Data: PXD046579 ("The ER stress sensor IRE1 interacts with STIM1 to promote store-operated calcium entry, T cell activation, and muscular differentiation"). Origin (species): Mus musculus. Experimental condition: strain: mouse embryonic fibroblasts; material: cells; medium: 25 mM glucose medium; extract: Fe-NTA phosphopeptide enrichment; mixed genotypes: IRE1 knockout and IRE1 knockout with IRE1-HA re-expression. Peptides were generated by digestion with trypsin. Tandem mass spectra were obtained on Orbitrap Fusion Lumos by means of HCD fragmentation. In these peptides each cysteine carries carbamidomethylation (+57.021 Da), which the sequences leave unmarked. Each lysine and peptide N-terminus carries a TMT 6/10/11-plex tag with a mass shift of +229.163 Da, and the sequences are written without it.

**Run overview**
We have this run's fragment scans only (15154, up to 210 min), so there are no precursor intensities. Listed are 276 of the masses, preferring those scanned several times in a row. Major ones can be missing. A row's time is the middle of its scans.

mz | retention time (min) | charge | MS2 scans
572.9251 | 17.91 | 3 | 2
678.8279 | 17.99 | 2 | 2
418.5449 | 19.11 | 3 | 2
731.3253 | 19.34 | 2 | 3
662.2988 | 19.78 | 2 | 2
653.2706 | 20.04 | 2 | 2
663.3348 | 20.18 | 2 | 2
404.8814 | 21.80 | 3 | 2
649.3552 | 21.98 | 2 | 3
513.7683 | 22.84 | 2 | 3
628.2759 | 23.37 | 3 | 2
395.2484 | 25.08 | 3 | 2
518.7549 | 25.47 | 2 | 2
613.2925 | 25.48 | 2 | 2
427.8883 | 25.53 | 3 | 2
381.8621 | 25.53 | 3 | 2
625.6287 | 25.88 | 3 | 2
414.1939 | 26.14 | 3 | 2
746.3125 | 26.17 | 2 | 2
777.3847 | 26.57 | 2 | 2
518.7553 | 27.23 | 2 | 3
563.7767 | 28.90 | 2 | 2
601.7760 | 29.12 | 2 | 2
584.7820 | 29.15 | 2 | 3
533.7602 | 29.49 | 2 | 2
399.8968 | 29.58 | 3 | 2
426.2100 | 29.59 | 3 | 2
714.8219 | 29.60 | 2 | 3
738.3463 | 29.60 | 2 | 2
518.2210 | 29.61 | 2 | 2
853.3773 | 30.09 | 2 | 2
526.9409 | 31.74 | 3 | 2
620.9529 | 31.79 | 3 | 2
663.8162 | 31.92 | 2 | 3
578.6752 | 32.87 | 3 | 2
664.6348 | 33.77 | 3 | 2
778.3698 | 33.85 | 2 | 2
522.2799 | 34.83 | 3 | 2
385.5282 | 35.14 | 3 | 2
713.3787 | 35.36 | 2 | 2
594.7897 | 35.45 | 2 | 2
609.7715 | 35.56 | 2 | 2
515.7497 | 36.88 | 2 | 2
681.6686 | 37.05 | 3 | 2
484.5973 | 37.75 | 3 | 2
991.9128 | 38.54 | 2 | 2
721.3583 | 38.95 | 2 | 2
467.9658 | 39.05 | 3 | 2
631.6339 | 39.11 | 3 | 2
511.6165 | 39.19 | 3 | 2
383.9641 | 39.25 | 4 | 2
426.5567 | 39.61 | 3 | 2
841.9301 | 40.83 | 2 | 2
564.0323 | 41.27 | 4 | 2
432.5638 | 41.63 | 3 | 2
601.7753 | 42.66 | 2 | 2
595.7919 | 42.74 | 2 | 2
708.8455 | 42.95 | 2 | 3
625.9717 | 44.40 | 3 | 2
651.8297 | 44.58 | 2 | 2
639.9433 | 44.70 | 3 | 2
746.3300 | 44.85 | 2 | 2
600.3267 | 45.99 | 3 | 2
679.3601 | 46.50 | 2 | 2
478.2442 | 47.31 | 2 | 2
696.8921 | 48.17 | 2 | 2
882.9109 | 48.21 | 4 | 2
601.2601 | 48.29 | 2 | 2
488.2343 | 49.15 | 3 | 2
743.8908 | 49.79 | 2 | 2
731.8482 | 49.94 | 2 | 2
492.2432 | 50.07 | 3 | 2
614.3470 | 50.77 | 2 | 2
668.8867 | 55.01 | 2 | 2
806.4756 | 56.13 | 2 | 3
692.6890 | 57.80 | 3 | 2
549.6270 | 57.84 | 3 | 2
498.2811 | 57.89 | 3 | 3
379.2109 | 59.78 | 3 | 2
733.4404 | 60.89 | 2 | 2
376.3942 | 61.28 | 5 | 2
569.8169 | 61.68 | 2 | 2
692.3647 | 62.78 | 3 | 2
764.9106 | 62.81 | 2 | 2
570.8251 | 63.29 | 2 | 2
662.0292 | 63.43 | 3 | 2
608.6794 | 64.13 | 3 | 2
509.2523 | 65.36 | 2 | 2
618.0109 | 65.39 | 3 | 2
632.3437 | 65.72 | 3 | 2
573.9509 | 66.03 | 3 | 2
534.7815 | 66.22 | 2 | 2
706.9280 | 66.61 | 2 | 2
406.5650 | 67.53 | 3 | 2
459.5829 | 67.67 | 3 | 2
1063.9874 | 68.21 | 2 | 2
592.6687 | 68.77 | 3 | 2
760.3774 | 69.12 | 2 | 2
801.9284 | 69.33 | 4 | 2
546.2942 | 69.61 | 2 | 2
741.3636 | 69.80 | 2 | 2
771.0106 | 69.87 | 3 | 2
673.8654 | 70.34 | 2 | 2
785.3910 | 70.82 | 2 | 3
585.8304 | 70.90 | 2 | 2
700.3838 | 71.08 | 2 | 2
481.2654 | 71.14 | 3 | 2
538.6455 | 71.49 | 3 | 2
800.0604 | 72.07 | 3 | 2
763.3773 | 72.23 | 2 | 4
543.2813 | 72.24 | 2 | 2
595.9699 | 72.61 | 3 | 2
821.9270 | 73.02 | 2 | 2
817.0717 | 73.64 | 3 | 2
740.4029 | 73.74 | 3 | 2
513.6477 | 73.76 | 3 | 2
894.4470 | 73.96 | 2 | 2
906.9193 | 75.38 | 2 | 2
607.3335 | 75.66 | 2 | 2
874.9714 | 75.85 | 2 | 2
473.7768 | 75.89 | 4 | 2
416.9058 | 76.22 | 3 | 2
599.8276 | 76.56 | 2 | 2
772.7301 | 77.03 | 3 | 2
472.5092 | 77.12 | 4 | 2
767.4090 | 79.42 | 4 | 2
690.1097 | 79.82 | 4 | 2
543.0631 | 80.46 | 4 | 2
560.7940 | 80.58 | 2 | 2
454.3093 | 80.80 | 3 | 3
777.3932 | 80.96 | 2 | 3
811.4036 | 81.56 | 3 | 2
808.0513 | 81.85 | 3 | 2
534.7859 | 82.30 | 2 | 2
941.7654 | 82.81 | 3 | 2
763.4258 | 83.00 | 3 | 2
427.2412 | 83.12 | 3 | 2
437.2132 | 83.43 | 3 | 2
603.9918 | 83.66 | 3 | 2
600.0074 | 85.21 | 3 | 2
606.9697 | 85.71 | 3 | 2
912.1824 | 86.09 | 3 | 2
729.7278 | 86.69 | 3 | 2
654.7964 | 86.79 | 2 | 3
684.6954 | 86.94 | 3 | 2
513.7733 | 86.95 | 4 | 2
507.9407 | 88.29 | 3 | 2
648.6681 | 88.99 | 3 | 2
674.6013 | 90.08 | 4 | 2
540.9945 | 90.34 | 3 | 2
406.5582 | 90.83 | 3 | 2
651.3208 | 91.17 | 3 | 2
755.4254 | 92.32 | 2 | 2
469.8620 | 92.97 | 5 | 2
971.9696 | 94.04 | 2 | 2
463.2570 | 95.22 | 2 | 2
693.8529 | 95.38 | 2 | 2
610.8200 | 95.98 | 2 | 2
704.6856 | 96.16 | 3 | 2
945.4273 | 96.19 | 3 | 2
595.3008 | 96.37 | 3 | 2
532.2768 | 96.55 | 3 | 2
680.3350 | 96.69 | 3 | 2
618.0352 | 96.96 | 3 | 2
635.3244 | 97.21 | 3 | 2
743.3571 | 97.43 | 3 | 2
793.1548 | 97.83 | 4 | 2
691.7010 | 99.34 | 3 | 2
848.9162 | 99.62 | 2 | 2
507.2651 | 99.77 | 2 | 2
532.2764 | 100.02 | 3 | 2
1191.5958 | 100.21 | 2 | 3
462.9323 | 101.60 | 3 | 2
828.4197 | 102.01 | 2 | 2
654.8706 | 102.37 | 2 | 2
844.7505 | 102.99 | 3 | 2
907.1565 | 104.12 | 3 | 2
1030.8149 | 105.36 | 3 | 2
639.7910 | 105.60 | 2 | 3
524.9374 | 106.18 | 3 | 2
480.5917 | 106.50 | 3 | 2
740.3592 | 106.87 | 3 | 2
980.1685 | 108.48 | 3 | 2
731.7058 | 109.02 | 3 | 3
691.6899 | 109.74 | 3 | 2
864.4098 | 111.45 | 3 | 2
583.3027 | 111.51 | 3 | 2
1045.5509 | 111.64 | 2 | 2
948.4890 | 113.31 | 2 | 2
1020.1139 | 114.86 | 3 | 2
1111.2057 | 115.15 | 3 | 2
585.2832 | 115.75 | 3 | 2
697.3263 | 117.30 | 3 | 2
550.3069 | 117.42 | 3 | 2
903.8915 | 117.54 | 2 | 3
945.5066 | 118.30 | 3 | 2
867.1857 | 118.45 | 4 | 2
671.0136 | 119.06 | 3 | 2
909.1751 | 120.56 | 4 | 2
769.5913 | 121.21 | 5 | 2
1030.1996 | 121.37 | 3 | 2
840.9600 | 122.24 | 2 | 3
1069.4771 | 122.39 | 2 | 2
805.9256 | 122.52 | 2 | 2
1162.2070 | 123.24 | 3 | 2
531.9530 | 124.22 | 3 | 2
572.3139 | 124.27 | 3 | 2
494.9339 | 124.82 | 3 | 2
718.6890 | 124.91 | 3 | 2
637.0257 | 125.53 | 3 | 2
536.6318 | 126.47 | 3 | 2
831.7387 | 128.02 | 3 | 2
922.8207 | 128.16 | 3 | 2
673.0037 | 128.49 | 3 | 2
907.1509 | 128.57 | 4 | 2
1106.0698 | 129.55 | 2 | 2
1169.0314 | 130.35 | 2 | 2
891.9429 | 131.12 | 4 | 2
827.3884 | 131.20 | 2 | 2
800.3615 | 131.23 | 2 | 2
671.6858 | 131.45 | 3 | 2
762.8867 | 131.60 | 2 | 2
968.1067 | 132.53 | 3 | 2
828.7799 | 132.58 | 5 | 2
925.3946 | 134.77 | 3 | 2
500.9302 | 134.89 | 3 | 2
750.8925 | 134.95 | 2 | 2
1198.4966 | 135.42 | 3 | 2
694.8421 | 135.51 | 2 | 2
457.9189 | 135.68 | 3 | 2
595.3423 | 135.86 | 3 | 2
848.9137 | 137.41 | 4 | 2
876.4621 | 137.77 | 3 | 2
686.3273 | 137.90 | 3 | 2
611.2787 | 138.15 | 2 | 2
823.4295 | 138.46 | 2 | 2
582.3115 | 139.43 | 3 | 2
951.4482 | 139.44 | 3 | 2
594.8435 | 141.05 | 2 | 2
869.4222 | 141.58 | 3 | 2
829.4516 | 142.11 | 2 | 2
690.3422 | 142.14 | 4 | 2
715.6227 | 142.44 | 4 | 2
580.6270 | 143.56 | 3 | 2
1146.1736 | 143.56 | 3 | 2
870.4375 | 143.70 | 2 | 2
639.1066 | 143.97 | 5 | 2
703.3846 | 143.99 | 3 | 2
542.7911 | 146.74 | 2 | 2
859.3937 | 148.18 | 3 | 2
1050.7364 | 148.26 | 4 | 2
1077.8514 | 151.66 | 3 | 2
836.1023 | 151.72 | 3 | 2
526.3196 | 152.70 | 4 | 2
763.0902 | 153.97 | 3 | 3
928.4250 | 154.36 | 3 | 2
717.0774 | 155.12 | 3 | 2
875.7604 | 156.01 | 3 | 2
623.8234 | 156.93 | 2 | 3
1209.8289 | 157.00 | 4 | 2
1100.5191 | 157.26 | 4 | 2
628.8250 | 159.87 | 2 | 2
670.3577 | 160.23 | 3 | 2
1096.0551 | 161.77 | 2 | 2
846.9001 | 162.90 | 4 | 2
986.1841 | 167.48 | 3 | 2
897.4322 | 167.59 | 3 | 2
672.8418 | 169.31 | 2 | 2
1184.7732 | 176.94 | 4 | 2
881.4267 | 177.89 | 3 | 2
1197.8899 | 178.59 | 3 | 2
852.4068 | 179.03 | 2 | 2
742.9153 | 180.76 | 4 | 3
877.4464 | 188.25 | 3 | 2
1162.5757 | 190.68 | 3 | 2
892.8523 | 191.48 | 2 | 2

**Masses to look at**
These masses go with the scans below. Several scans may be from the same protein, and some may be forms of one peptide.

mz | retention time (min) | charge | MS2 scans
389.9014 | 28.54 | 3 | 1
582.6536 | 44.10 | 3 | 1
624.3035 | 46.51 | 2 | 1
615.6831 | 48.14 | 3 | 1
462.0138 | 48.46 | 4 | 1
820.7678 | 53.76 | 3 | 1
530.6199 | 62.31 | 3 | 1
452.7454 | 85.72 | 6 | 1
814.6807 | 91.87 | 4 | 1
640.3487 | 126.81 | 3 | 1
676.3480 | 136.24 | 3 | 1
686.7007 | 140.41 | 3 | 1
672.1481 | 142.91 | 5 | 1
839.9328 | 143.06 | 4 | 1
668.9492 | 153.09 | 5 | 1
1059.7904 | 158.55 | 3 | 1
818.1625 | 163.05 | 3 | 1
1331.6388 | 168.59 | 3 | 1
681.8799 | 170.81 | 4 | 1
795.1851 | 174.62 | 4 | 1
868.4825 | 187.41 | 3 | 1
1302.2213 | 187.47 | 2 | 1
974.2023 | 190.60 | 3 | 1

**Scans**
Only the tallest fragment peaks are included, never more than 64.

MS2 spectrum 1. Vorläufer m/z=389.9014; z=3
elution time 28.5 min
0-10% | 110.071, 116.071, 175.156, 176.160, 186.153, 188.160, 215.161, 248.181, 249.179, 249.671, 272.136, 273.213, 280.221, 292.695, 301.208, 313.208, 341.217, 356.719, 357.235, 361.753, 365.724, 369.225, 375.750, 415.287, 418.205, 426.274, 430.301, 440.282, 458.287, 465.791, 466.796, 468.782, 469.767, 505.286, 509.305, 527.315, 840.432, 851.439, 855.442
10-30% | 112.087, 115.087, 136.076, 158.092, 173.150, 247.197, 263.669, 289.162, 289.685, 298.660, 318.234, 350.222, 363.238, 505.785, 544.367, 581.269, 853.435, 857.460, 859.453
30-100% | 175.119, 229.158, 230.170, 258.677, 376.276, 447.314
First choice: EGPRRAPR (30%) or ARSSTFLR isolated at M+1 (5%) or anything else (65%)
Different peptides fit this precursor.
From: Uncharacterized protein (Zfp692, Q8C4W9), if the peptide is right
Explained peaks under the best match: 175.119 is y1 | 158.092 is y1-NH3 | 112.087 is immonium R-NH3 | 230.170 is whole tag

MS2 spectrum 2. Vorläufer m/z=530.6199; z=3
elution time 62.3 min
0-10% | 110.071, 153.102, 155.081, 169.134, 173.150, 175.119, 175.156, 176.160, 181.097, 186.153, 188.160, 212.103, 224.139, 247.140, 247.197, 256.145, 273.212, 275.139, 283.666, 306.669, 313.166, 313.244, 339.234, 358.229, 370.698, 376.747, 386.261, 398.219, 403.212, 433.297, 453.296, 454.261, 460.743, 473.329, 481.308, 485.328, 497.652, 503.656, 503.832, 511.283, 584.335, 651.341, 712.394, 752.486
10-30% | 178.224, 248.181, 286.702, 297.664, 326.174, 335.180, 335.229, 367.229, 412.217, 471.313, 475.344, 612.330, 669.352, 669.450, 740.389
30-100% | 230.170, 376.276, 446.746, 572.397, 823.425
First choice: HSGTGAT[+79.9663]PPVK (99%)
From: Paired amphipathic helix protein Sin3a (Sin3a, Q60520)
Explained peaks: 376.276 is y1 | 475.344 is y2 | 572.397 is y3 | 286.702 is y3^2 | 669.450 is y4 | 335.229 is y4^2 | 367.229 is b1 | 454.261 is b2 | 511.283 is b3 | 256.145 is b3^2 | 612.330 is b4 | 306.669 is b4^2 | 669.352 is b5 | 335.180 is b5^2 | 740.389 is b6 | 370.698 is b6^2 | 752.486 is y5-H3PO4 | 376.747 is y5-H3PO4^2 | 247.140 is b3-H2O^2 | 297.664 is b4-H2O^2 | 651.341 is b5-H2O | 326.174 is b5-H2O^2 | 823.425 is b7-H3PO4 | 412.217 is b7-H3PO4^2 | 460.743 is b8-H3PO4^2 | 339.234 is a1 | 584.335 is a4 | 712.394 is a6 | 110.071 is immonium H | 230.170 is whole tag

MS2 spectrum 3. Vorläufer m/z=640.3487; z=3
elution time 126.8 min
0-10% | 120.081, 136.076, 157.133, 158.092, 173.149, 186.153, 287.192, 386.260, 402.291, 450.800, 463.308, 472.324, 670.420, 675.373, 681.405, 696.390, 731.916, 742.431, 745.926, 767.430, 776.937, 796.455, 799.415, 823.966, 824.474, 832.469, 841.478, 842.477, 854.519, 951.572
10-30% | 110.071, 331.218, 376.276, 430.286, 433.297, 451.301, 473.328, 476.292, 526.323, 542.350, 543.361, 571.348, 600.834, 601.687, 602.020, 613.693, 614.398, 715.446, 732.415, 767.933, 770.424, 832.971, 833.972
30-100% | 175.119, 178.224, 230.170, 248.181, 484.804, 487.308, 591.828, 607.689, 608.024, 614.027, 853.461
First choice: TVGPGET[+79.9663]PRTAALALR (99%)
From: Transmembrane protein 245 (Tmem245, B1AZA5)
Explained peaks: 175.119 is y1 | 472.324 is y4 | 543.361 is y5 | 614.398 is y6 | 715.446 is y7 | 484.804 is y9^2 | 331.218 is b1 | 430.286 is b2 | 487.308 is b3 | 770.424 is b6 | 158.092 is y1-NH3 | 854.519 is y8-NH3 | 951.572 is y9-NH3 | 476.292 is y9-NH3^2 | 526.323 is y10-H3PO4^2 | 696.390 is y14-H3PO4^2 | 745.926 is y15-H3PO4^2 | 853.461 is b7-H3PO4 | 675.373 is b12-H3PO4^2 | 731.916 is b13-H3PO4^2 | 767.430 is b14-H3PO4^2 | 402.291 is a2 | 742.431 is a6 | 607.689 is prec-H3PO4^3 | 230.170 is whole tag | 608.024 is prec-H3PO4^3 13C | 732.415 is b13-H3PO4^2 13C

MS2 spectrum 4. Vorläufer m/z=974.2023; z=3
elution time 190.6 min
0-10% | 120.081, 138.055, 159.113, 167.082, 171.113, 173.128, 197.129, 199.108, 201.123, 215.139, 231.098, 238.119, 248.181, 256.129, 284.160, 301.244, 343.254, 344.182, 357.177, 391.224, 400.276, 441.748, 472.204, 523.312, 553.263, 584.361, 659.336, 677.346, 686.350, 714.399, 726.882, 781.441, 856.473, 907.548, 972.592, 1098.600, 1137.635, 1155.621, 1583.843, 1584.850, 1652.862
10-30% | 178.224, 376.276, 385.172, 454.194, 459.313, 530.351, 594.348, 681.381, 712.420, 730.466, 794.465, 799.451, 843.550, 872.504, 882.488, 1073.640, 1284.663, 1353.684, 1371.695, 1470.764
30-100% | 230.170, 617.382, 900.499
First choice: LGPSQSTPTGESVISITELISAM[+15.9949]K (99%)
From: Mitochondrial proton/calcium exchanger protein (Letm1, Q9Z2I0)
Explained peaks: 376.276 is y1 | 523.312 is y2 | 594.348 is y3 | 681.381 is y4 | 794.465 is y5 | 907.548 is y6 | 1137.635 is y8 | 343.254 is b1 | 400.276 is b2 | 584.361 is b4 | 712.420 is b5 | 799.451 is b6 | 900.499 is b7 | 1098.600 is b9 | 1155.621 is b10 | 1284.663 is b11 | 1371.695 is b12 | 1470.764 is b13 | 1583.843 is b14 | 459.313 is y2-CH4SO | 530.351 is y3-CH4SO | 617.382 is y4-CH4SO | 730.466 is y5-CH4SO | 843.550 is y6-CH4SO | 972.592 is y7-CH4SO | 1073.640 is y8-CH4SO | 781.441 is b6-H2O | 882.488 is b7-H2O | 1353.684 is b12-H2O | 1652.862 is b15-H2O | 872.504 is a7 | 171.113 is internal-TP-CO | 173.128 is internal-IS-CO | 197.129 is internal-IT-H2O | 199.108 is internal-TP | 201.123 is internal-IS | 215.139 is internal-IT | 231.098 is internal-TE | 238.119 is internal-PTG-H2O | 256.129 is internal-PTG | 344.182 is internal-ITE | 357.177 is internal-TPTG | 385.172 is internal-PTGE | 472.204 is internal-PTGES | 230.170 is whole tag | 1584.850 is b14 13C

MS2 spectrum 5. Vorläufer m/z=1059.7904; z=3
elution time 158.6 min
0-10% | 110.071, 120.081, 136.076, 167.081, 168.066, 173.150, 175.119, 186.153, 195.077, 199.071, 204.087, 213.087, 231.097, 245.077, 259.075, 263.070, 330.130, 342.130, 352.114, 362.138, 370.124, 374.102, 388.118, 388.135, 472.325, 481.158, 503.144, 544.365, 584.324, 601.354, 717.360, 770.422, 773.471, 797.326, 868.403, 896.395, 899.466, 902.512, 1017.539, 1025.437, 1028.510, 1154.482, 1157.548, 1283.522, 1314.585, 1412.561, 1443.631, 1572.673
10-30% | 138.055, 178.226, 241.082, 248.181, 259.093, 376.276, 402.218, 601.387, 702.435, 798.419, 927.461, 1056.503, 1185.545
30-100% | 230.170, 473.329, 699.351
First choice: GDLS[+79.9663]DVEEEEEEEM[+15.9949]DVDEATGAPK (99%)
From: Paired amphipathic helix protein Sin3a (Sin3a, Q60520)
Explained peaks: 376.276 is y1 | 473.329 is y2 | 544.365 is y3 | 601.387 is y4 | 702.435 is y5 | 773.471 is y6 | 902.512 is y7 | 1017.539 is y8 | 402.218 is b2 | 797.326 is b5 | 896.395 is b6 | 1025.437 is b7 | 1154.482 is b8 | 1283.522 is b9 | 1412.561 is b10 | 584.324 is b4-H3PO4 | 699.351 is b5-H3PO4 | 798.419 is b6-H3PO4 | 927.461 is b7-H3PO4 | 1056.503 is b8-H3PO4 | 1185.545 is b9-H3PO4 | 1314.585 is b10-H3PO4 | 1443.631 is b11-H3PO4 | 1572.673 is b12-H3PO4 | 868.403 is a6 | 231.097 is internal-EE-CO | 241.082 is internal-EE-H2O | 245.077 is internal-DE | 259.093 is internal-EE | 263.070 is internal-M[+15.9949]D | 330.130 is internal-DVD | 362.138 is internal-M[+15.9949]DV | 370.124 is internal-EEE-H2O | 388.135 is internal-EEE | 230.170 is whole tag

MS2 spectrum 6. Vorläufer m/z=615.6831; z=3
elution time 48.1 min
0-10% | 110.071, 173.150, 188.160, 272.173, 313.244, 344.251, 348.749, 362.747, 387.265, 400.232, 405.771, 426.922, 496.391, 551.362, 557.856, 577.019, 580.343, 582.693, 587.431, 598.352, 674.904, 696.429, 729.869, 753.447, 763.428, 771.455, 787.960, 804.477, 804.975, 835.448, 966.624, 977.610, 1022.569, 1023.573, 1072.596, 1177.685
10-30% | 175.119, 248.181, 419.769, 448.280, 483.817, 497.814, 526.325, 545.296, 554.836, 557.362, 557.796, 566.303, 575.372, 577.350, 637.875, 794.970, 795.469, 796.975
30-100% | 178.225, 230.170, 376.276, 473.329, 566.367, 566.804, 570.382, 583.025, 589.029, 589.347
First choice: KHNGVGGS[+79.9663]PPK (99%)
From: Paired amphipathic helix protein Sin3a (Sin3a, Q60520)
Explained peaks: 376.276 is y1 | 473.329 is y2 | 570.382 is y3 | 587.431 is b1 | 362.747 is b2^2 | 419.769 is b3^2 | 448.280 is b4^2 | 497.814 is b5^2 | 526.325 is b6^2 | 554.836 is b7^2 | 696.429 is y5-H3PO4 | 753.447 is y6-H3PO4 | 1023.573 is y9-H3PO4 | 1177.685 is b8-H3PO4 | 589.347 is b8-H3PO4^2 | 637.875 is b9-H3PO4^2 | 583.025 is prec-H3PO4^3 | 110.071 is immonium H | 230.170 is whole tag

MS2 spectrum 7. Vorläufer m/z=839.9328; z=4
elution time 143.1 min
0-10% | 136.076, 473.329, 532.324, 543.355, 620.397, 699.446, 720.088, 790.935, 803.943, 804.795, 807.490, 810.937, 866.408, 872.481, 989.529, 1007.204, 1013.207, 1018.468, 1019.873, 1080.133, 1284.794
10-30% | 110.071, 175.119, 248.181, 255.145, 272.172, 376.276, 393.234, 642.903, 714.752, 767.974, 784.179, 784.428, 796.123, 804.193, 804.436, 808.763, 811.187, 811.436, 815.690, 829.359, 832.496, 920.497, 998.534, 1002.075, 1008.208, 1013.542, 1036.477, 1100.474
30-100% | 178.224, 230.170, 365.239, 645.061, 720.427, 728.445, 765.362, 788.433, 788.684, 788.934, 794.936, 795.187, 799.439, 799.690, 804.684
First choice: YM[+15.9949]SSDTTS[+79.9663]PELREHLAQKPVFLPR (70%) or YM[+15.9949]SSDT[+79.9663]TSPELREHLAQKPVFLPR (15%) or YM[+15.9949]SSDTT[+79.9663]SPELREHLAQKPVFLPR (10%)
The fragments leave the site open.
From: Paired amphipathic helix protein Sin3a (Sin3a, Q60520)
Explained peaks under the best match: 175.119 is y1 | 272.172 is y2 | 532.324 is y4 | 728.445 is y6 | 543.355 is y7^2 | 1284.794 is y9 | 642.903 is y9^2 | 699.446 is y10^2 | 767.974 is y11^2 | 832.496 is y12^2 | 645.061 is y14^3 | 1080.133 is y16^2 | 720.427 is y16^3 | 393.234 is b1 | 829.359 is b5 | 255.145 is y2-NH3 | 765.362 is b5-CH4SO | 866.408 is b6-CH4SO | 1100.474 is b8-H3PO4 | 365.239 is a1 | 110.071 is immonium H | 136.076 is immonium Y | 230.170 is whole tag

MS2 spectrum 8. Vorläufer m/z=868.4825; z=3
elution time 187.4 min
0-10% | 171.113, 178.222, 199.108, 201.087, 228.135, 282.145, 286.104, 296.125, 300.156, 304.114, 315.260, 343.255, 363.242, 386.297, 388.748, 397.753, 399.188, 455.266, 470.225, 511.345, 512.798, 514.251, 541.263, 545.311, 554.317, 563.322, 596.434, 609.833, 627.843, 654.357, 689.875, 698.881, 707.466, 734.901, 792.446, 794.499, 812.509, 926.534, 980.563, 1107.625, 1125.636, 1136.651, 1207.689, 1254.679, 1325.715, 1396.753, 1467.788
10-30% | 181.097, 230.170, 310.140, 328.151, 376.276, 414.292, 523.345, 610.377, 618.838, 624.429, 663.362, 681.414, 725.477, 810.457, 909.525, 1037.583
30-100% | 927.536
First choice: LAPITSDPTEAAAVGAVEASFK (99%)
From: Pyruvate kinase PKM (Pkm, P52480)
Explained peaks: 376.276 is y1 | 523.345 is y2 | 610.377 is y3 | 681.414 is y4 | 810.457 is y5 | 909.525 is y6 | 455.266 is y6^2 | 980.563 is y7 | 1037.583 is y8 | 1136.651 is y9 | 1207.689 is y10 | 343.255 is b1 | 414.292 is b2 | 511.345 is b3 | 624.429 is b4 | 725.477 is b5 | 812.509 is b6 | 927.536 is b7 | 1125.636 is b9 | 1254.679 is b10 | 1325.715 is b11 | 1396.753 is b12 | 1467.788 is b13 | 792.446 is y5-H2O | 707.466 is b5-H2O | 794.499 is b6-H2O | 1107.625 is b9-H2O | 315.260 is a1 | 386.297 is a2 | 596.434 is a4 | 171.113 is internal-AV | 181.097 is internal-PT-H2O | 199.108 is internal-PT | 201.087 is internal-EA | 228.135 is internal-AVG | 282.145 is internal-AVE-H2O | 286.104 is internal-TSD-H2O | 300.156 is internal-AVE | 304.114 is internal-TSD | 310.140 is internal-PTE-H2O | 328.151 is internal-PTE | 399.188 is internal-PTEA | 470.225 is internal-PTEAA | 514.251 is internal-PITSD | 541.263 is internal-PTEAAA | 230.170 is whole tag

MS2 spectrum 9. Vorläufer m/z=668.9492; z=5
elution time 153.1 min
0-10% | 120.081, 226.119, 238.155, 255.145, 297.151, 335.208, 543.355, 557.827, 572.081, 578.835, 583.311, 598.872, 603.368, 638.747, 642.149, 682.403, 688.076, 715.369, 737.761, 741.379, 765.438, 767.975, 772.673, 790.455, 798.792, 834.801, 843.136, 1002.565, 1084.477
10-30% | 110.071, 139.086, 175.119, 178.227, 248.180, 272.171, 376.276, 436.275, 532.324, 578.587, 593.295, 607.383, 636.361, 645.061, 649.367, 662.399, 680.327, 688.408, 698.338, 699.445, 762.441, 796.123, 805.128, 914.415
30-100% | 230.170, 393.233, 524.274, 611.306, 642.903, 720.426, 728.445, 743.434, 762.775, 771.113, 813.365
First choice: YMSSDTTS[+79.9663]PELREHLAQKPVFLPR (85%) or YMSSDTT[+79.9663]SPELREHLAQKPVFLPR (10%)
The fragments leave the site open.
From: Paired amphipathic helix protein Sin3a (Sin3a, Q60520)
Explained peaks under the best match: 175.119 is y1 | 272.171 is y2 | 532.324 is y4 | 728.445 is y6 | 543.355 is y7^2 | 607.383 is y8^2 | 642.903 is y9^2 | 699.445 is y10^2 | 767.975 is y11^2 | 645.061 is y14^3 | 688.076 is y15^3 | 720.426 is y16^3 | 393.233 is b1 | 524.274 is b2 | 611.306 is b3 | 698.338 is b4 | 813.365 is b5 | 914.415 is b6 | 255.145 is y2-NH3 | 598.872 is y8-NH3^2 | 593.295 is b3-H2O | 680.327 is b4-H2O | 1084.477 is b8-H3PO4 | 583.311 is a3 | 110.071 is immonium H | 120.081 is immonium F | 230.170 is whole tag | 688.408 is y15^3 13C

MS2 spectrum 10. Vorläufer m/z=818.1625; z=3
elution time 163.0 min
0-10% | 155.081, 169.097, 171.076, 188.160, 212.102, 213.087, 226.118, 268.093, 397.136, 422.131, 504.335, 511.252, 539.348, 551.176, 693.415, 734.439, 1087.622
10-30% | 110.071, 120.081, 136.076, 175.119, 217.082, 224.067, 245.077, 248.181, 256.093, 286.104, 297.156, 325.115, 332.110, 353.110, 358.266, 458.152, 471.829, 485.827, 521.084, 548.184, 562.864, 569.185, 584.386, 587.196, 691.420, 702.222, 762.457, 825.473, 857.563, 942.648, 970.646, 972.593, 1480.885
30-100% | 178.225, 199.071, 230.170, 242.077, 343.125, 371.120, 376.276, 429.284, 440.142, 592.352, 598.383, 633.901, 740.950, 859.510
First choice: KGVNLPGAAVDLPAVSEK (99%)
From: Pyruvate kinase PKM (Pkm, P52480)
Explained peaks: 376.276 is y1 | 592.352 is y3 | 691.420 is y4 | 762.457 is y5 | 859.510 is y6 | 972.593 is y7 | 1087.622 is y8 | 857.563 is b4 | 429.284 is b4^2 | 970.646 is b5 | 485.827 is b5^2 | 562.864 is b7^2 | 598.383 is b8^2 | 633.901 is b9^2 | 1480.885 is b11 | 740.950 is b11^2 | 358.266 is y1-H2O | 942.648 is a5 | 226.118 is internal-PGA | 297.156 is internal-PGAA | 511.252 is internal-PGAAVD | 230.170 is whole tag

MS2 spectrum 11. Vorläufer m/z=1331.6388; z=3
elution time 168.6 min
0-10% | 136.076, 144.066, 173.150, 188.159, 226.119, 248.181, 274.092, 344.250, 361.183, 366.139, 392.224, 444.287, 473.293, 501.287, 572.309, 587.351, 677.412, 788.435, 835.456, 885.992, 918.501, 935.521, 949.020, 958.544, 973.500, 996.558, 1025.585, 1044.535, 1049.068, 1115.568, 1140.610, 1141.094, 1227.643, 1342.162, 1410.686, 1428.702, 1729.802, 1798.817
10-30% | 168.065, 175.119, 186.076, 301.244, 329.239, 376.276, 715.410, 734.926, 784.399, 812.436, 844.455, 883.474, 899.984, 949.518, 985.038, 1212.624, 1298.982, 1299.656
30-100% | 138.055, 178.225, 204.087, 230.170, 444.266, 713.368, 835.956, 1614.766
First choice: VDGPDVALKDSDQVAQS[+79.9663]DGEESPAAEEQLLGER (99%)
From: Protein transport protein Sec31A (Sec31a, Q3UPL0)
Explained peaks: 175.119 is y1 | 361.183 is y3 | 587.351 is y5 | 715.410 is y6 | 844.455 is y7 | 973.500 is y8 | 1044.535 is y9 | 1115.568 is y10 | 1212.624 is y11 | 1299.656 is y12 | 1428.702 is y13 | 1614.766 is y15 | 1729.802 is y16 | 329.239 is b1 | 444.266 is b2 | 501.287 is b3 | 713.368 is b5 | 812.436 is b6 | 883.474 is b7 | 996.558 is b8 | 677.412 is b9^2 | 734.926 is b10^2 | 835.956 is b12^2 | 899.984 is b13^2 | 949.518 is b14^2 | 985.038 is b15^2 | 1049.068 is b16^2 | 1410.686 is y13-H2O | 1798.817 is y17-H3PO4 | 1141.094 is b18-H3PO4^2 | 1342.162 is b22-H3PO4^2 | 301.244 is a1 | 473.293 is a3 | 1298.982 is prec-H3PO4^3 | 230.170 is whole tag

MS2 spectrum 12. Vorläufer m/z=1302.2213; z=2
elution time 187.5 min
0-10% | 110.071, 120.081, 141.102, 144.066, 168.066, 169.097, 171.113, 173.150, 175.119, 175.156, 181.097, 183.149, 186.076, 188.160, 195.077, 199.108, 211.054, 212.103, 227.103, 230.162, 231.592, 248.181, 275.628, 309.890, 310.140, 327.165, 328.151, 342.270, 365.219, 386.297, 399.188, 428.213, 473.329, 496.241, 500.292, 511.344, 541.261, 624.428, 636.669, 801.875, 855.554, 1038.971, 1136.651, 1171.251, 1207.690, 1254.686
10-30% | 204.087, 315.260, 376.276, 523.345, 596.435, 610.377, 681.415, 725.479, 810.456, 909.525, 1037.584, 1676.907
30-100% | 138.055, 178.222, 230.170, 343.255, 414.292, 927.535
Same neutral mass as scan 8, at another charge and at about the same time. Shared peaks include scan 8's y2, y3, y4, y5, y6, y8, y9 and y10.
First choice: LAPITSDPTEAAAVGAVEASFK (99%)
From: Pyruvate kinase PKM (Pkm, P52480)
Explained peaks: 376.276 is y1 | 523.345 is y2 | 610.377 is y3 | 681.415 is y4 | 810.456 is y5 | 909.525 is y6 | 1037.584 is y8 | 1136.651 is y9 | 1207.690 is y10 | 1676.907 is y15 | 343.255 is b1 | 414.292 is b2 | 511.344 is b3 | 624.428 is b4 | 725.479 is b5 | 927.535 is b7 | 1254.686 is b10 | 315.260 is a1 | 386.297 is a2 | 596.435 is a4 | 141.102 is internal-AP-CO | 169.097 is internal-AP | 171.113 is internal-AV | 181.097 is internal-PT-H2O | 199.108 is internal-PT | 310.140 is internal-PTE-H2O | 328.151 is internal-PTE | 399.188 is internal-PTEA | 541.261 is internal-PTEAAA | 120.081 is immonium F | 230.170 is whole tag

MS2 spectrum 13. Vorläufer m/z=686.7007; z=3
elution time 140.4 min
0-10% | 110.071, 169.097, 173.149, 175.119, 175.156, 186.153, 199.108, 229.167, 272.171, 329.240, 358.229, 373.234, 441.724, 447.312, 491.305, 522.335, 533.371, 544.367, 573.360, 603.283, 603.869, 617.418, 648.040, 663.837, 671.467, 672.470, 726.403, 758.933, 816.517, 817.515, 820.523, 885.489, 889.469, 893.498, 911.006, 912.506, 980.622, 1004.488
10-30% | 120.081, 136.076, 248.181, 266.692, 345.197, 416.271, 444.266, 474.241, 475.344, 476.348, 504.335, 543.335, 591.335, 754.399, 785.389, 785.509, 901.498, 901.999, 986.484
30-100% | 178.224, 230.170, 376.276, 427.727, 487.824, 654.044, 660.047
First choice: DVFYYS[+79.9663]PSGKK (98%)
From: Methyl-CpG-binding domain protein 3 (Mbd3, Q9Z2D8)
Explained peaks: 376.276 is y1 | 487.824 is y5^2 | 345.197 is b1 | 444.266 is b2 | 591.335 is b3 | 754.399 is b4 | 522.335 is y6-H3PO4^2 | 603.869 is y7-H3PO4^2 | 758.933 is y9-H3PO4^2 | 986.484 is b6-H3PO4 | 416.271 is a2 | 726.403 is a4 | 654.044 is prec-H3PO4^3 | 120.081 is immonium F | 136.076 is immonium Y | 230.170 is whole tag

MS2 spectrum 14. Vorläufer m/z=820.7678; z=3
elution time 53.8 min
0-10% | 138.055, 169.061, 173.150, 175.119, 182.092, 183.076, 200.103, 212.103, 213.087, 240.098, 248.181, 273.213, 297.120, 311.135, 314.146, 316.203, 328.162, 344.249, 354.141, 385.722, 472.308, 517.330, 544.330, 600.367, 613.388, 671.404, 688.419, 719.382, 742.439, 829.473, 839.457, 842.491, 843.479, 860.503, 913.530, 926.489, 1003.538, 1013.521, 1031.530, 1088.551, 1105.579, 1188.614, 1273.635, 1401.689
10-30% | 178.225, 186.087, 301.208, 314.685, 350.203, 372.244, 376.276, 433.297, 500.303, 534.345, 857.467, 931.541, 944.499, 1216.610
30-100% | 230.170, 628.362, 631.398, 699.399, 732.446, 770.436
First choice: AAQQAASSSGQGQQAQTPTGK (99%)
From: Casein kinase I isoform alpha (Csnk1a1, Q8BK63)
Explained peaks: 376.276 is y1 | 433.297 is y2 | 534.345 is y3 | 631.398 is y4 | 316.203 is y4^2 | 732.446 is y5 | 860.503 is y6 | 931.541 is y7 | 301.208 is b1 | 372.244 is b2 | 500.303 is b3 | 628.362 is b4 | 699.399 is b5 | 770.436 is b6 | 857.467 is b7 | 944.499 is b8 | 1031.530 is b9 | 1088.551 is b10 | 1216.610 is b11 | 1273.635 is b12 | 1401.689 is b13 | 613.388 is y4-H2O | 842.491 is y6-H2O | 843.479 is y6-NH3 | 913.530 is y7-H2O | 839.457 is b7-H2O | 926.489 is b8-H2O | 1013.521 is b9-H2O | 273.213 is a1 | 344.249 is a2 | 472.308 is a3 | 600.367 is a4 | 671.404 is a5 | 742.439 is a6 | 829.473 is a7 | 1003.538 is a9 | 1188.614 is a11 | 186.087 is internal-GQ | 200.103 is internal-AQ | 314.146 is internal-QGQ | 328.162 is internal-AQQ | 230.170 is whole tag

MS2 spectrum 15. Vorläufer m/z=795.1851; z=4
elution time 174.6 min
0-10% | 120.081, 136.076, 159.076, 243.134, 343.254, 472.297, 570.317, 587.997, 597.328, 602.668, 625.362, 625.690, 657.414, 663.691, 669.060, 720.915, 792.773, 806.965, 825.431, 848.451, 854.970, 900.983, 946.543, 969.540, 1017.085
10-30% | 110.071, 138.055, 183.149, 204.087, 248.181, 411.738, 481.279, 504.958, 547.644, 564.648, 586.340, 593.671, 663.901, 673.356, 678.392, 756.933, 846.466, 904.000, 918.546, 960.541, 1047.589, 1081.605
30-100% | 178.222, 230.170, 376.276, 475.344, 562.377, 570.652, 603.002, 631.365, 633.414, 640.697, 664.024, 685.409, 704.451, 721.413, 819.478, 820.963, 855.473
First choice: IENVHFKDAQS[+79.9663]PLLEVDAASVK (99%)
From: Protein TASOR (Tasor, Q69ZR9)
Explained peaks: 376.276 is y1 | 475.344 is y2 | 562.377 is y3 | 633.414 is y4 | 704.451 is y5 | 819.478 is y6 | 918.546 is y7 | 1047.589 is y8 | 343.254 is b1 | 472.297 is b2 | 586.340 is b3 | 685.409 is b4 | 411.738 is b5^2 | 969.540 is b6 | 663.901 is b7^2 | 721.413 is b8^2 | 481.279 is b8^3 | 756.933 is b9^2 | 504.958 is b9^3 | 820.963 is b10^2 | 547.644 is b10^3 | 673.356 is b13^3 | 825.431 is b17^3 | 855.473 is b11-H3PO4^2 | 904.000 is b12-H3PO4^2 | 960.541 is b13-H3PO4^2 | 1017.085 is b14-H3PO4^2 | 1081.605 is b15-H3PO4^2 | 657.414 is a4 | 159.076 is internal-AS | 243.134 is internal-LE | 110.071 is immonium H | 120.081 is immonium F | 230.170 is whole tag

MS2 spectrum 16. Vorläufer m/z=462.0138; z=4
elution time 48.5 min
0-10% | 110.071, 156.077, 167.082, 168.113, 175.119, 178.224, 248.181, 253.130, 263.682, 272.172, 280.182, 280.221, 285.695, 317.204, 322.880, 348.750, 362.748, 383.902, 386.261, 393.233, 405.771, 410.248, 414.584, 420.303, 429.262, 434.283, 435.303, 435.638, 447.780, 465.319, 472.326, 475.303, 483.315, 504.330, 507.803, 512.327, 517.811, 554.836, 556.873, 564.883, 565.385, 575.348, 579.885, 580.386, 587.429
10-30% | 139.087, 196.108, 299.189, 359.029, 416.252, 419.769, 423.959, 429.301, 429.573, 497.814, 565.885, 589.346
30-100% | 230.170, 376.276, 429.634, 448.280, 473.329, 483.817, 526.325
Same neutral mass as scan 6, in a different charge state and at about the same time. Recurring here: scan 6's b2^2, b3^2, b4^2, b5^2, b6^2, b7^2, y1 and y2.
First choice: KHNGVGGS[+79.9663]PPK (99%)
From: Paired amphipathic helix protein Sin3a (Sin3a, Q60520)
Explained peaks: 376.276 is y1 | 473.329 is y2 | 285.695 is y3^2 | 587.429 is b1 | 362.748 is b2^2 | 419.769 is b3^2 | 280.182 is b3^3 | 448.280 is b4^2 | 299.189 is b4^3 | 497.814 is b5^2 | 526.325 is b6^2 | 554.836 is b7^2 | 517.811 is b6-NH3^2 | 589.346 is b8-H3PO4^2 | 110.071 is immonium H | 230.170 is whole tag

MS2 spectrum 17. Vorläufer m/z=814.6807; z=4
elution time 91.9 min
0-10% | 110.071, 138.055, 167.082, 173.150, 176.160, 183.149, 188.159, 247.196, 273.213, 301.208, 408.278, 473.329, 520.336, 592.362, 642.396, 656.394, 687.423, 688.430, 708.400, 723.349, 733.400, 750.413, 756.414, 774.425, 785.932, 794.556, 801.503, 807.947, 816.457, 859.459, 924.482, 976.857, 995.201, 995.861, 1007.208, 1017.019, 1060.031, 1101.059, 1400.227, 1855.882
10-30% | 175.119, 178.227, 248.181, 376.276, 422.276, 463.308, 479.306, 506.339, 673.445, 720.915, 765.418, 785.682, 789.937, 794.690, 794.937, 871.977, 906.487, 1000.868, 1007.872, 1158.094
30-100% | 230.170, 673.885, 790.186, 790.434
First choice: AQGKPVSGQESSQS[+79.9663]PYERQPLSK (99%)
From: Protein transport protein Sec31A (Sec31a, Q3UPL0)
Explained peaks: 376.276 is y1 | 463.308 is y2 | 673.445 is y4 | 801.503 is y5 | 479.306 is y6^2 | 673.885 is y9^2 | 301.208 is b1 | 422.276 is b4^2 | 520.336 is b6^2 | 592.362 is b8^2 | 656.394 is b9^2 | 720.915 is b10^2 | 807.947 is b12^2 | 871.977 is b13^2 | 708.400 is y10-H3PO4^2 | 859.459 is y13-H3PO4^2 | 1060.031 is y17-H3PO4^2 | 1158.094 is y19-H3PO4^2 | 906.487 is b14-H3PO4^2 | 1101.059 is b17-H3PO4^2 | 273.213 is a1 | 790.186 is prec-H3PO4^4 | 230.170 is whole tag | 790.434 is prec-H3PO4^4 13C

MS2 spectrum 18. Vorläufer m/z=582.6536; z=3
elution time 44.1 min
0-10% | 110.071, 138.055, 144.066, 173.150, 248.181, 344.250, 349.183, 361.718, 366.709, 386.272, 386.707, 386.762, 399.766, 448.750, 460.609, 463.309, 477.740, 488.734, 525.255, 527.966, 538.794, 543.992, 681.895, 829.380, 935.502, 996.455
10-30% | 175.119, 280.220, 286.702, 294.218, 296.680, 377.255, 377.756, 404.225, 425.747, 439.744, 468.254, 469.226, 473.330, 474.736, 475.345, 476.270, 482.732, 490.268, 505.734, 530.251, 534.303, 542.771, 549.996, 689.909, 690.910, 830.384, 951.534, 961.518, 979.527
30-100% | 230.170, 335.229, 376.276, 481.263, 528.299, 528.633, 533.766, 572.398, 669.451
Relative to scan 2, this peptide measures about 156.10 Da heavier. Recurring here: that scan's y1, y2, y3, y3^2, y4 and y4^2.
First choice: RHS[+79.9663]GTGATPPVK (98%)
From: Paired amphipathic helix protein Sin3a (Sin3a, Q60520)
Explained peaks: 376.276 is y1 | 475.345 is y2 | 572.398 is y3 | 286.702 is y3^2 | 669.451 is y4 | 335.229 is y4^2 | 386.272 is b1 | 488.734 is b7^2 | 296.680 is b3-H3PO4^2 | 830.384 is b5-H2O | 404.225 is b6-H3PO4^2 | 439.744 is b7-H3PO4^2 | 979.527 is b8-H3PO4 | 490.268 is b8-H3PO4^2 | 530.251 is b8-H2O^2 | 538.794 is b9-H3PO4^2 | 549.996 is prec-H3PO4^3 | 110.071 is immonium H | 230.170 is whole tag

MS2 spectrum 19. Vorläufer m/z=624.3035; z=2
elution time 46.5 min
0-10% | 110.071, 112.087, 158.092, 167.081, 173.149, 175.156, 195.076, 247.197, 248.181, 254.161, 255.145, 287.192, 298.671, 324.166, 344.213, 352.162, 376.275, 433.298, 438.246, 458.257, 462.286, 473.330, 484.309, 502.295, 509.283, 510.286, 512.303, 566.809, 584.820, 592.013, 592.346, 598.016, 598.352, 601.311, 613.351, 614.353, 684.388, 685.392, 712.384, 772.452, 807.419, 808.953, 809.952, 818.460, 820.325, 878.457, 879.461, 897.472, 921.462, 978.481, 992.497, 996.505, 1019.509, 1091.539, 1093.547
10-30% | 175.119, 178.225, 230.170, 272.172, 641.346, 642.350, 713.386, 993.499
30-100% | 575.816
First choice: GGPAEAPS[+79.9663]PR (99%)
From: Transmembrane protein 245 (Tmem245, B1AZA5)
Explained peaks: 175.119 is y1 | 272.172 is y2 | 287.192 is b1 | 344.213 is b2 | 512.303 is b4 | 641.346 is b5 | 712.384 is b6 | 158.092 is y1-NH3 | 254.161 is y2-H2O | 255.145 is y2-NH3 | 438.246 is y4-H3PO4 | 509.283 is y5-H3PO4 | 878.457 is b8-H3PO4 | 484.309 is a4 | 613.351 is a5 | 684.388 is a6 | 112.087 is immonium R-NH3 | 230.170 is whole tag

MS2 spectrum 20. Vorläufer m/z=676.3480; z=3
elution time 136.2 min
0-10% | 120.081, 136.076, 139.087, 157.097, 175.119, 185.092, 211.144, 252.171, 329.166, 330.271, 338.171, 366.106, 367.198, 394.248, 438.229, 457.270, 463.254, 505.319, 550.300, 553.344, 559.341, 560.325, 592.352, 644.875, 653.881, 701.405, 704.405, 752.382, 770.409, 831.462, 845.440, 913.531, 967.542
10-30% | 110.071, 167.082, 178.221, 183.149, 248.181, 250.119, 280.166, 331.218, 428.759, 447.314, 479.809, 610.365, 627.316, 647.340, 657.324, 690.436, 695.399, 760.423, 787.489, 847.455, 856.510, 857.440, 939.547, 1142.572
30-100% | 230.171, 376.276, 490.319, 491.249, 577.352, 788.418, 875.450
First choice: TCPSLSPTS[+79.9663]PLSNK (98%)
From: E3 SUMO-protein ligase PIAS1 (Pias1, O88907)
Explained peaks: 376.276 is y1 | 490.319 is y2 | 577.352 is y3 | 690.436 is y4 | 787.489 is y5 | 394.248 is y5^2 | 331.218 is b1 | 491.249 is b2 | 788.418 is b5 | 875.450 is b6 | 559.341 is y3-H2O | 560.325 is y3-NH3 | 856.510 is y6-H3PO4 | 428.759 is y6-H3PO4^2 | 657.324 is b4-H2O | 770.409 is b5-H2O | 857.440 is b6-H2O | 1142.572 is b9-H3PO4 | 463.254 is a2 | 760.423 is a5 | 847.455 is a6 | 157.097 is internal-PS-CO | 167.082 is internal-PS-H2O | 183.149 is internal-PL-CO | 185.092 is internal-PS | 211.144 is internal-PL | 366.106 is internal-PTS[+79.9663] | 230.171 is whole tag

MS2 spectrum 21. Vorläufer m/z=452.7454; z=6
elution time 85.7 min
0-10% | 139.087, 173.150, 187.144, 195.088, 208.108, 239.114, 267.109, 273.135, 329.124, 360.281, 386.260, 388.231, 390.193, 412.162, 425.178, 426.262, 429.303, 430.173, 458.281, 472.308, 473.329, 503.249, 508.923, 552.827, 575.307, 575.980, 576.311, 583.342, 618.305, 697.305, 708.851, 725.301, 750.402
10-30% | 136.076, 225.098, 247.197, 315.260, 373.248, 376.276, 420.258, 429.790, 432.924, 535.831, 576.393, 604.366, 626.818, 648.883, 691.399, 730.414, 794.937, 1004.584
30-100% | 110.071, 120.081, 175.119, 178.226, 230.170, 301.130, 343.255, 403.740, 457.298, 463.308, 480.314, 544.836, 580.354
First choice: LNFSHGTHEYHAETIKNVR (99%)
From: Pyruvate kinase PKM (Pkm, P52480)
Explained peaks: 175.119 is y1 | 388.231 is y3 | 373.248 is y4^2 | 429.790 is y5^2 | 480.314 is y6^2 | 544.836 is y7^2 | 580.354 is y8^2 | 648.883 is y9^2 | 432.924 is y9^3 | 730.414 is y10^2 | 794.937 is y11^2 | 575.980 is y12^3 | 343.255 is b1 | 457.298 is b2 | 604.366 is b3 | 691.399 is b4 | 626.818 is b9^2 | 535.831 is y7-H2O^2 | 618.305 is b9-NH3^2 | 315.260 is a1 | 429.303 is a2 | 195.088 is internal-HG | 225.098 is internal-SH | 239.114 is internal-TH | 267.109 is internal-HE | 273.135 is internal-YH-CO | 301.130 is internal-YH | 412.162 is internal-HEY-H2O | 425.178 is internal-GTHE | 430.173 is internal-HEY | 472.308 is internal-KN | 110.071 is immonium H | 120.081 is immonium F | 136.076 is immonium Y | 230.170 is whole tag | 576.311 is y12^3 13C

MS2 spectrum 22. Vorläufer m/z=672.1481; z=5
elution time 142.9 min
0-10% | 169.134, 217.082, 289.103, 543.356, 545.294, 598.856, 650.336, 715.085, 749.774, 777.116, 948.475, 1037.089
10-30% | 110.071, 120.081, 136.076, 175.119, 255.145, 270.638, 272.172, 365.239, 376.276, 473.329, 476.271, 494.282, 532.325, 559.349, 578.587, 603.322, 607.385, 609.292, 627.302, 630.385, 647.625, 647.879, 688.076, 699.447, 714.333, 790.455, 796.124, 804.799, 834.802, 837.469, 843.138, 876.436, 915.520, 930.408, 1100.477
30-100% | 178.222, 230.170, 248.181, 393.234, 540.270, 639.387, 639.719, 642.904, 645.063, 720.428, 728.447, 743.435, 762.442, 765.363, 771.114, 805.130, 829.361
Compared with scan 9, this peptide measures about 15.99 Da heavier. Shared peaks include that scan's y6, y7^2, y8^2, y9^2, y10^2, y14^3, y15^3 and y16^3. Moved by the same mass: that scan's b2 to 540.270, b3 to 627.302, b4 to 714.333, b5 to 829.361, b6 to 930.408.
First choice: YM[+15.9949]SSDTTS[+79.9663]PELREHLAQKPVFLPR (85%) or YM[+15.9949]SSDTT[+79.9663]SPELREHLAQKPVFLPR (15%)
The fragments leave the site open.
From: Paired amphipathic helix protein Sin3a (Sin3a, Q60520)
Explained peaks under the best match: 175.119 is y1 | 272.172 is y2 | 532.325 is y4 | 728.447 is y6 | 543.356 is y7^2 | 607.385 is y8^2 | 642.904 is y9^2 | 699.447 is y10^2 | 645.063 is y14^3 | 688.076 is y15^3 | 720.428 is y16^3 | 393.234 is b1 | 540.270 is b2 | 627.302 is b3 | 714.333 is b4 | 829.361 is b5 | 930.408 is b6 | 255.145 is y2-NH3 | 476.271 is b2-CH4SO | 609.292 is b3-H2O | 650.336 is b4-CH4SO | 765.363 is b5-CH4SO | 1100.477 is b8-H3PO4 | 365.239 is a1 | 217.082 is internal-DT | 110.071 is immonium H | 120.081 is immonium F | 136.076 is immonium Y | 230.170 is whole tag

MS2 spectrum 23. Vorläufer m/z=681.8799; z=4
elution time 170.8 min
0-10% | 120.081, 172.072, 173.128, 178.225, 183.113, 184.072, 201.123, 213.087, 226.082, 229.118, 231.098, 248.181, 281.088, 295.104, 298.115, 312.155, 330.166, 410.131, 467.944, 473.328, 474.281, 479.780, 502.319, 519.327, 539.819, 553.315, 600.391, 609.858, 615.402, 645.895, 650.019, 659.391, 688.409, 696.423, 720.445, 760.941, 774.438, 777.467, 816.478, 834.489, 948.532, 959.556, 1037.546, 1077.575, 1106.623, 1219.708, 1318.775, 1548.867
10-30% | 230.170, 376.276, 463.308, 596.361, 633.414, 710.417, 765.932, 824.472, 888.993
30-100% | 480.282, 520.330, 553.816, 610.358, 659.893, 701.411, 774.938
First choice: EKGADFLVTEVENGGSLGSK (95%)
From: Pyruvate kinase PKM (Pkm, P52480)
Explained peaks: 376.276 is y1 | 463.308 is y2 | 520.330 is y3 | 633.414 is y4 | 720.445 is y5 | 777.467 is y6 | 834.489 is y7 | 948.532 is y8 | 1077.575 is y9 | 959.556 is b5 | 480.282 is b5^2 | 1106.623 is b6 | 553.816 is b6^2 | 1219.708 is b7 | 610.358 is b7^2 | 1318.775 is b8 | 659.893 is b8^2 | 710.417 is b9^2 | 1548.867 is b10 | 774.938 is b10^2 | 824.472 is b11^2 | 888.993 is b12^2 | 502.319 is y3-H2O | 615.402 is y4-H2O | 816.478 is y7-H2O | 701.411 is b9-H2O^2 | 765.932 is b10-H2O^2 | 1037.546 is b16-H2O^2 | 172.072 is internal-NG | 173.128 is internal-VT-CO | 183.113 is internal-VT-H2O | 201.123 is internal-VT | 213.087 is internal-TE-H2O | 229.118 is internal-EV | 231.098 is internal-TE | 312.155 is internal-VTE-H2O | 330.166 is internal-VTE | 120.081 is immonium F | 230.170 is whole tag

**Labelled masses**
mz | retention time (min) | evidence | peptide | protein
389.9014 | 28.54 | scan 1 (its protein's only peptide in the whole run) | EGPRRAPR (only a guess) | Zfp692, if the peptide is right (rests on one peptide)
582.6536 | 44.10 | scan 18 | RHS[+79.9663]GTGATPPVK | Sin3a
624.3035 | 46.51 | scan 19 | GGPAEAPS[+79.9663]PR | Tmem245
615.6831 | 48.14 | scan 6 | KHNGVGGS[+79.9663]PPK | Sin3a
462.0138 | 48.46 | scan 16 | KHNGVGGS[+79.9663]PPK | Sin3a
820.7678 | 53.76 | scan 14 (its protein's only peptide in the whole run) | AAQQAASSSGQGQQAQTPTGK | Csnk1a1 (rests on one peptide)
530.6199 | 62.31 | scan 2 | HSGTGAT[+79.9663]PPVK | Sin3a
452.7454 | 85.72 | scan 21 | LNFSHGTHEYHAETIKNVR | Pkm
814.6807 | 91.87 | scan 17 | AQGKPVSGQESSQS[+79.9663]PYERQPLSK | Sec31a
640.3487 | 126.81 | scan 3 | TVGPGET[+79.9663]PRTAALALR | Tmem245
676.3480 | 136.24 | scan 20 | TCPSLSPTS[+79.9663]PLSNK | Pias1
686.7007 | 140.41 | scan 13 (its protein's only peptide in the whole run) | DVFYYS[+79.9663]PSGKK | Mbd3 (rests on one peptide)
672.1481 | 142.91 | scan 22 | YM[+15.9949]SSDTTS[+79.9663]PELREHLAQKPVFLPR (site uncertain) | Sin3a
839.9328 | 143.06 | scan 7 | YM[+15.9949]SSDTTS[+79.9663]PELREHLAQKPVFLPR (site uncertain) | Sin3a
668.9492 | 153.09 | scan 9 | YMSSDTTS[+79.9663]PELREHLAQKPVFLPR (site uncertain) | Sin3a
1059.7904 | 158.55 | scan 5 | GDLS[+79.9663]DVEEEEEEEM[+15.9949]DVDEATGAPK | Sin3a
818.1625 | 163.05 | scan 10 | KGVNLPGAAVDLPAVSEK | Pkm
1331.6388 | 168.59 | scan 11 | VDGPDVALKDSDQVAQS[+79.9663]DGEESPAAEEQLLGER | Sec31a
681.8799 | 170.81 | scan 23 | EKGADFLVTEVENGGSLGSK | Pkm
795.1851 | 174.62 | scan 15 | IENVHFKDAQS[+79.9663]PLLEVDAASVK | Tasor
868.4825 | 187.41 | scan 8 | LAPITSDPTEAAAVGAVEASFK | Pkm
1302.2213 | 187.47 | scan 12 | LAPITSDPTEAAAVGAVEASFK | Pkm
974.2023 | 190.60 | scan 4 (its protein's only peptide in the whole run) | LGPSQSTPTGESVISITELISAM[+15.9949]K | Letm1 (rests on one peptide)

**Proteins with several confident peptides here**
- Scans 2, 5, 6, 7, 9, 16, 18 and 22: 5 peptides of Paired amphipathic helix protein Sin3a (Sin3a, Q60520). These scans cover residues 429-440, 830-864 and 1106-1129 of its 1274 residues.
- Scans 3 and 19: 2 peptides of Transmembrane protein 245 (Tmem245, B1AZA5). These scans cover residues 5-14 and 26-41 of its 876 residues.
- Scans 8, 10, 12, 21 and 23: 4 peptides of Pyruvate kinase PKM (Pkm, P52480). These scans cover residues 74-92, 187-224 and 401-422 of its 531 residues.
- Scans 11 and 17: 2 peptides of Protein transport protein Sec31A (Sec31a, Q3UPL0). These scans cover residues 510-542 and 788-810 of its 1230 residues.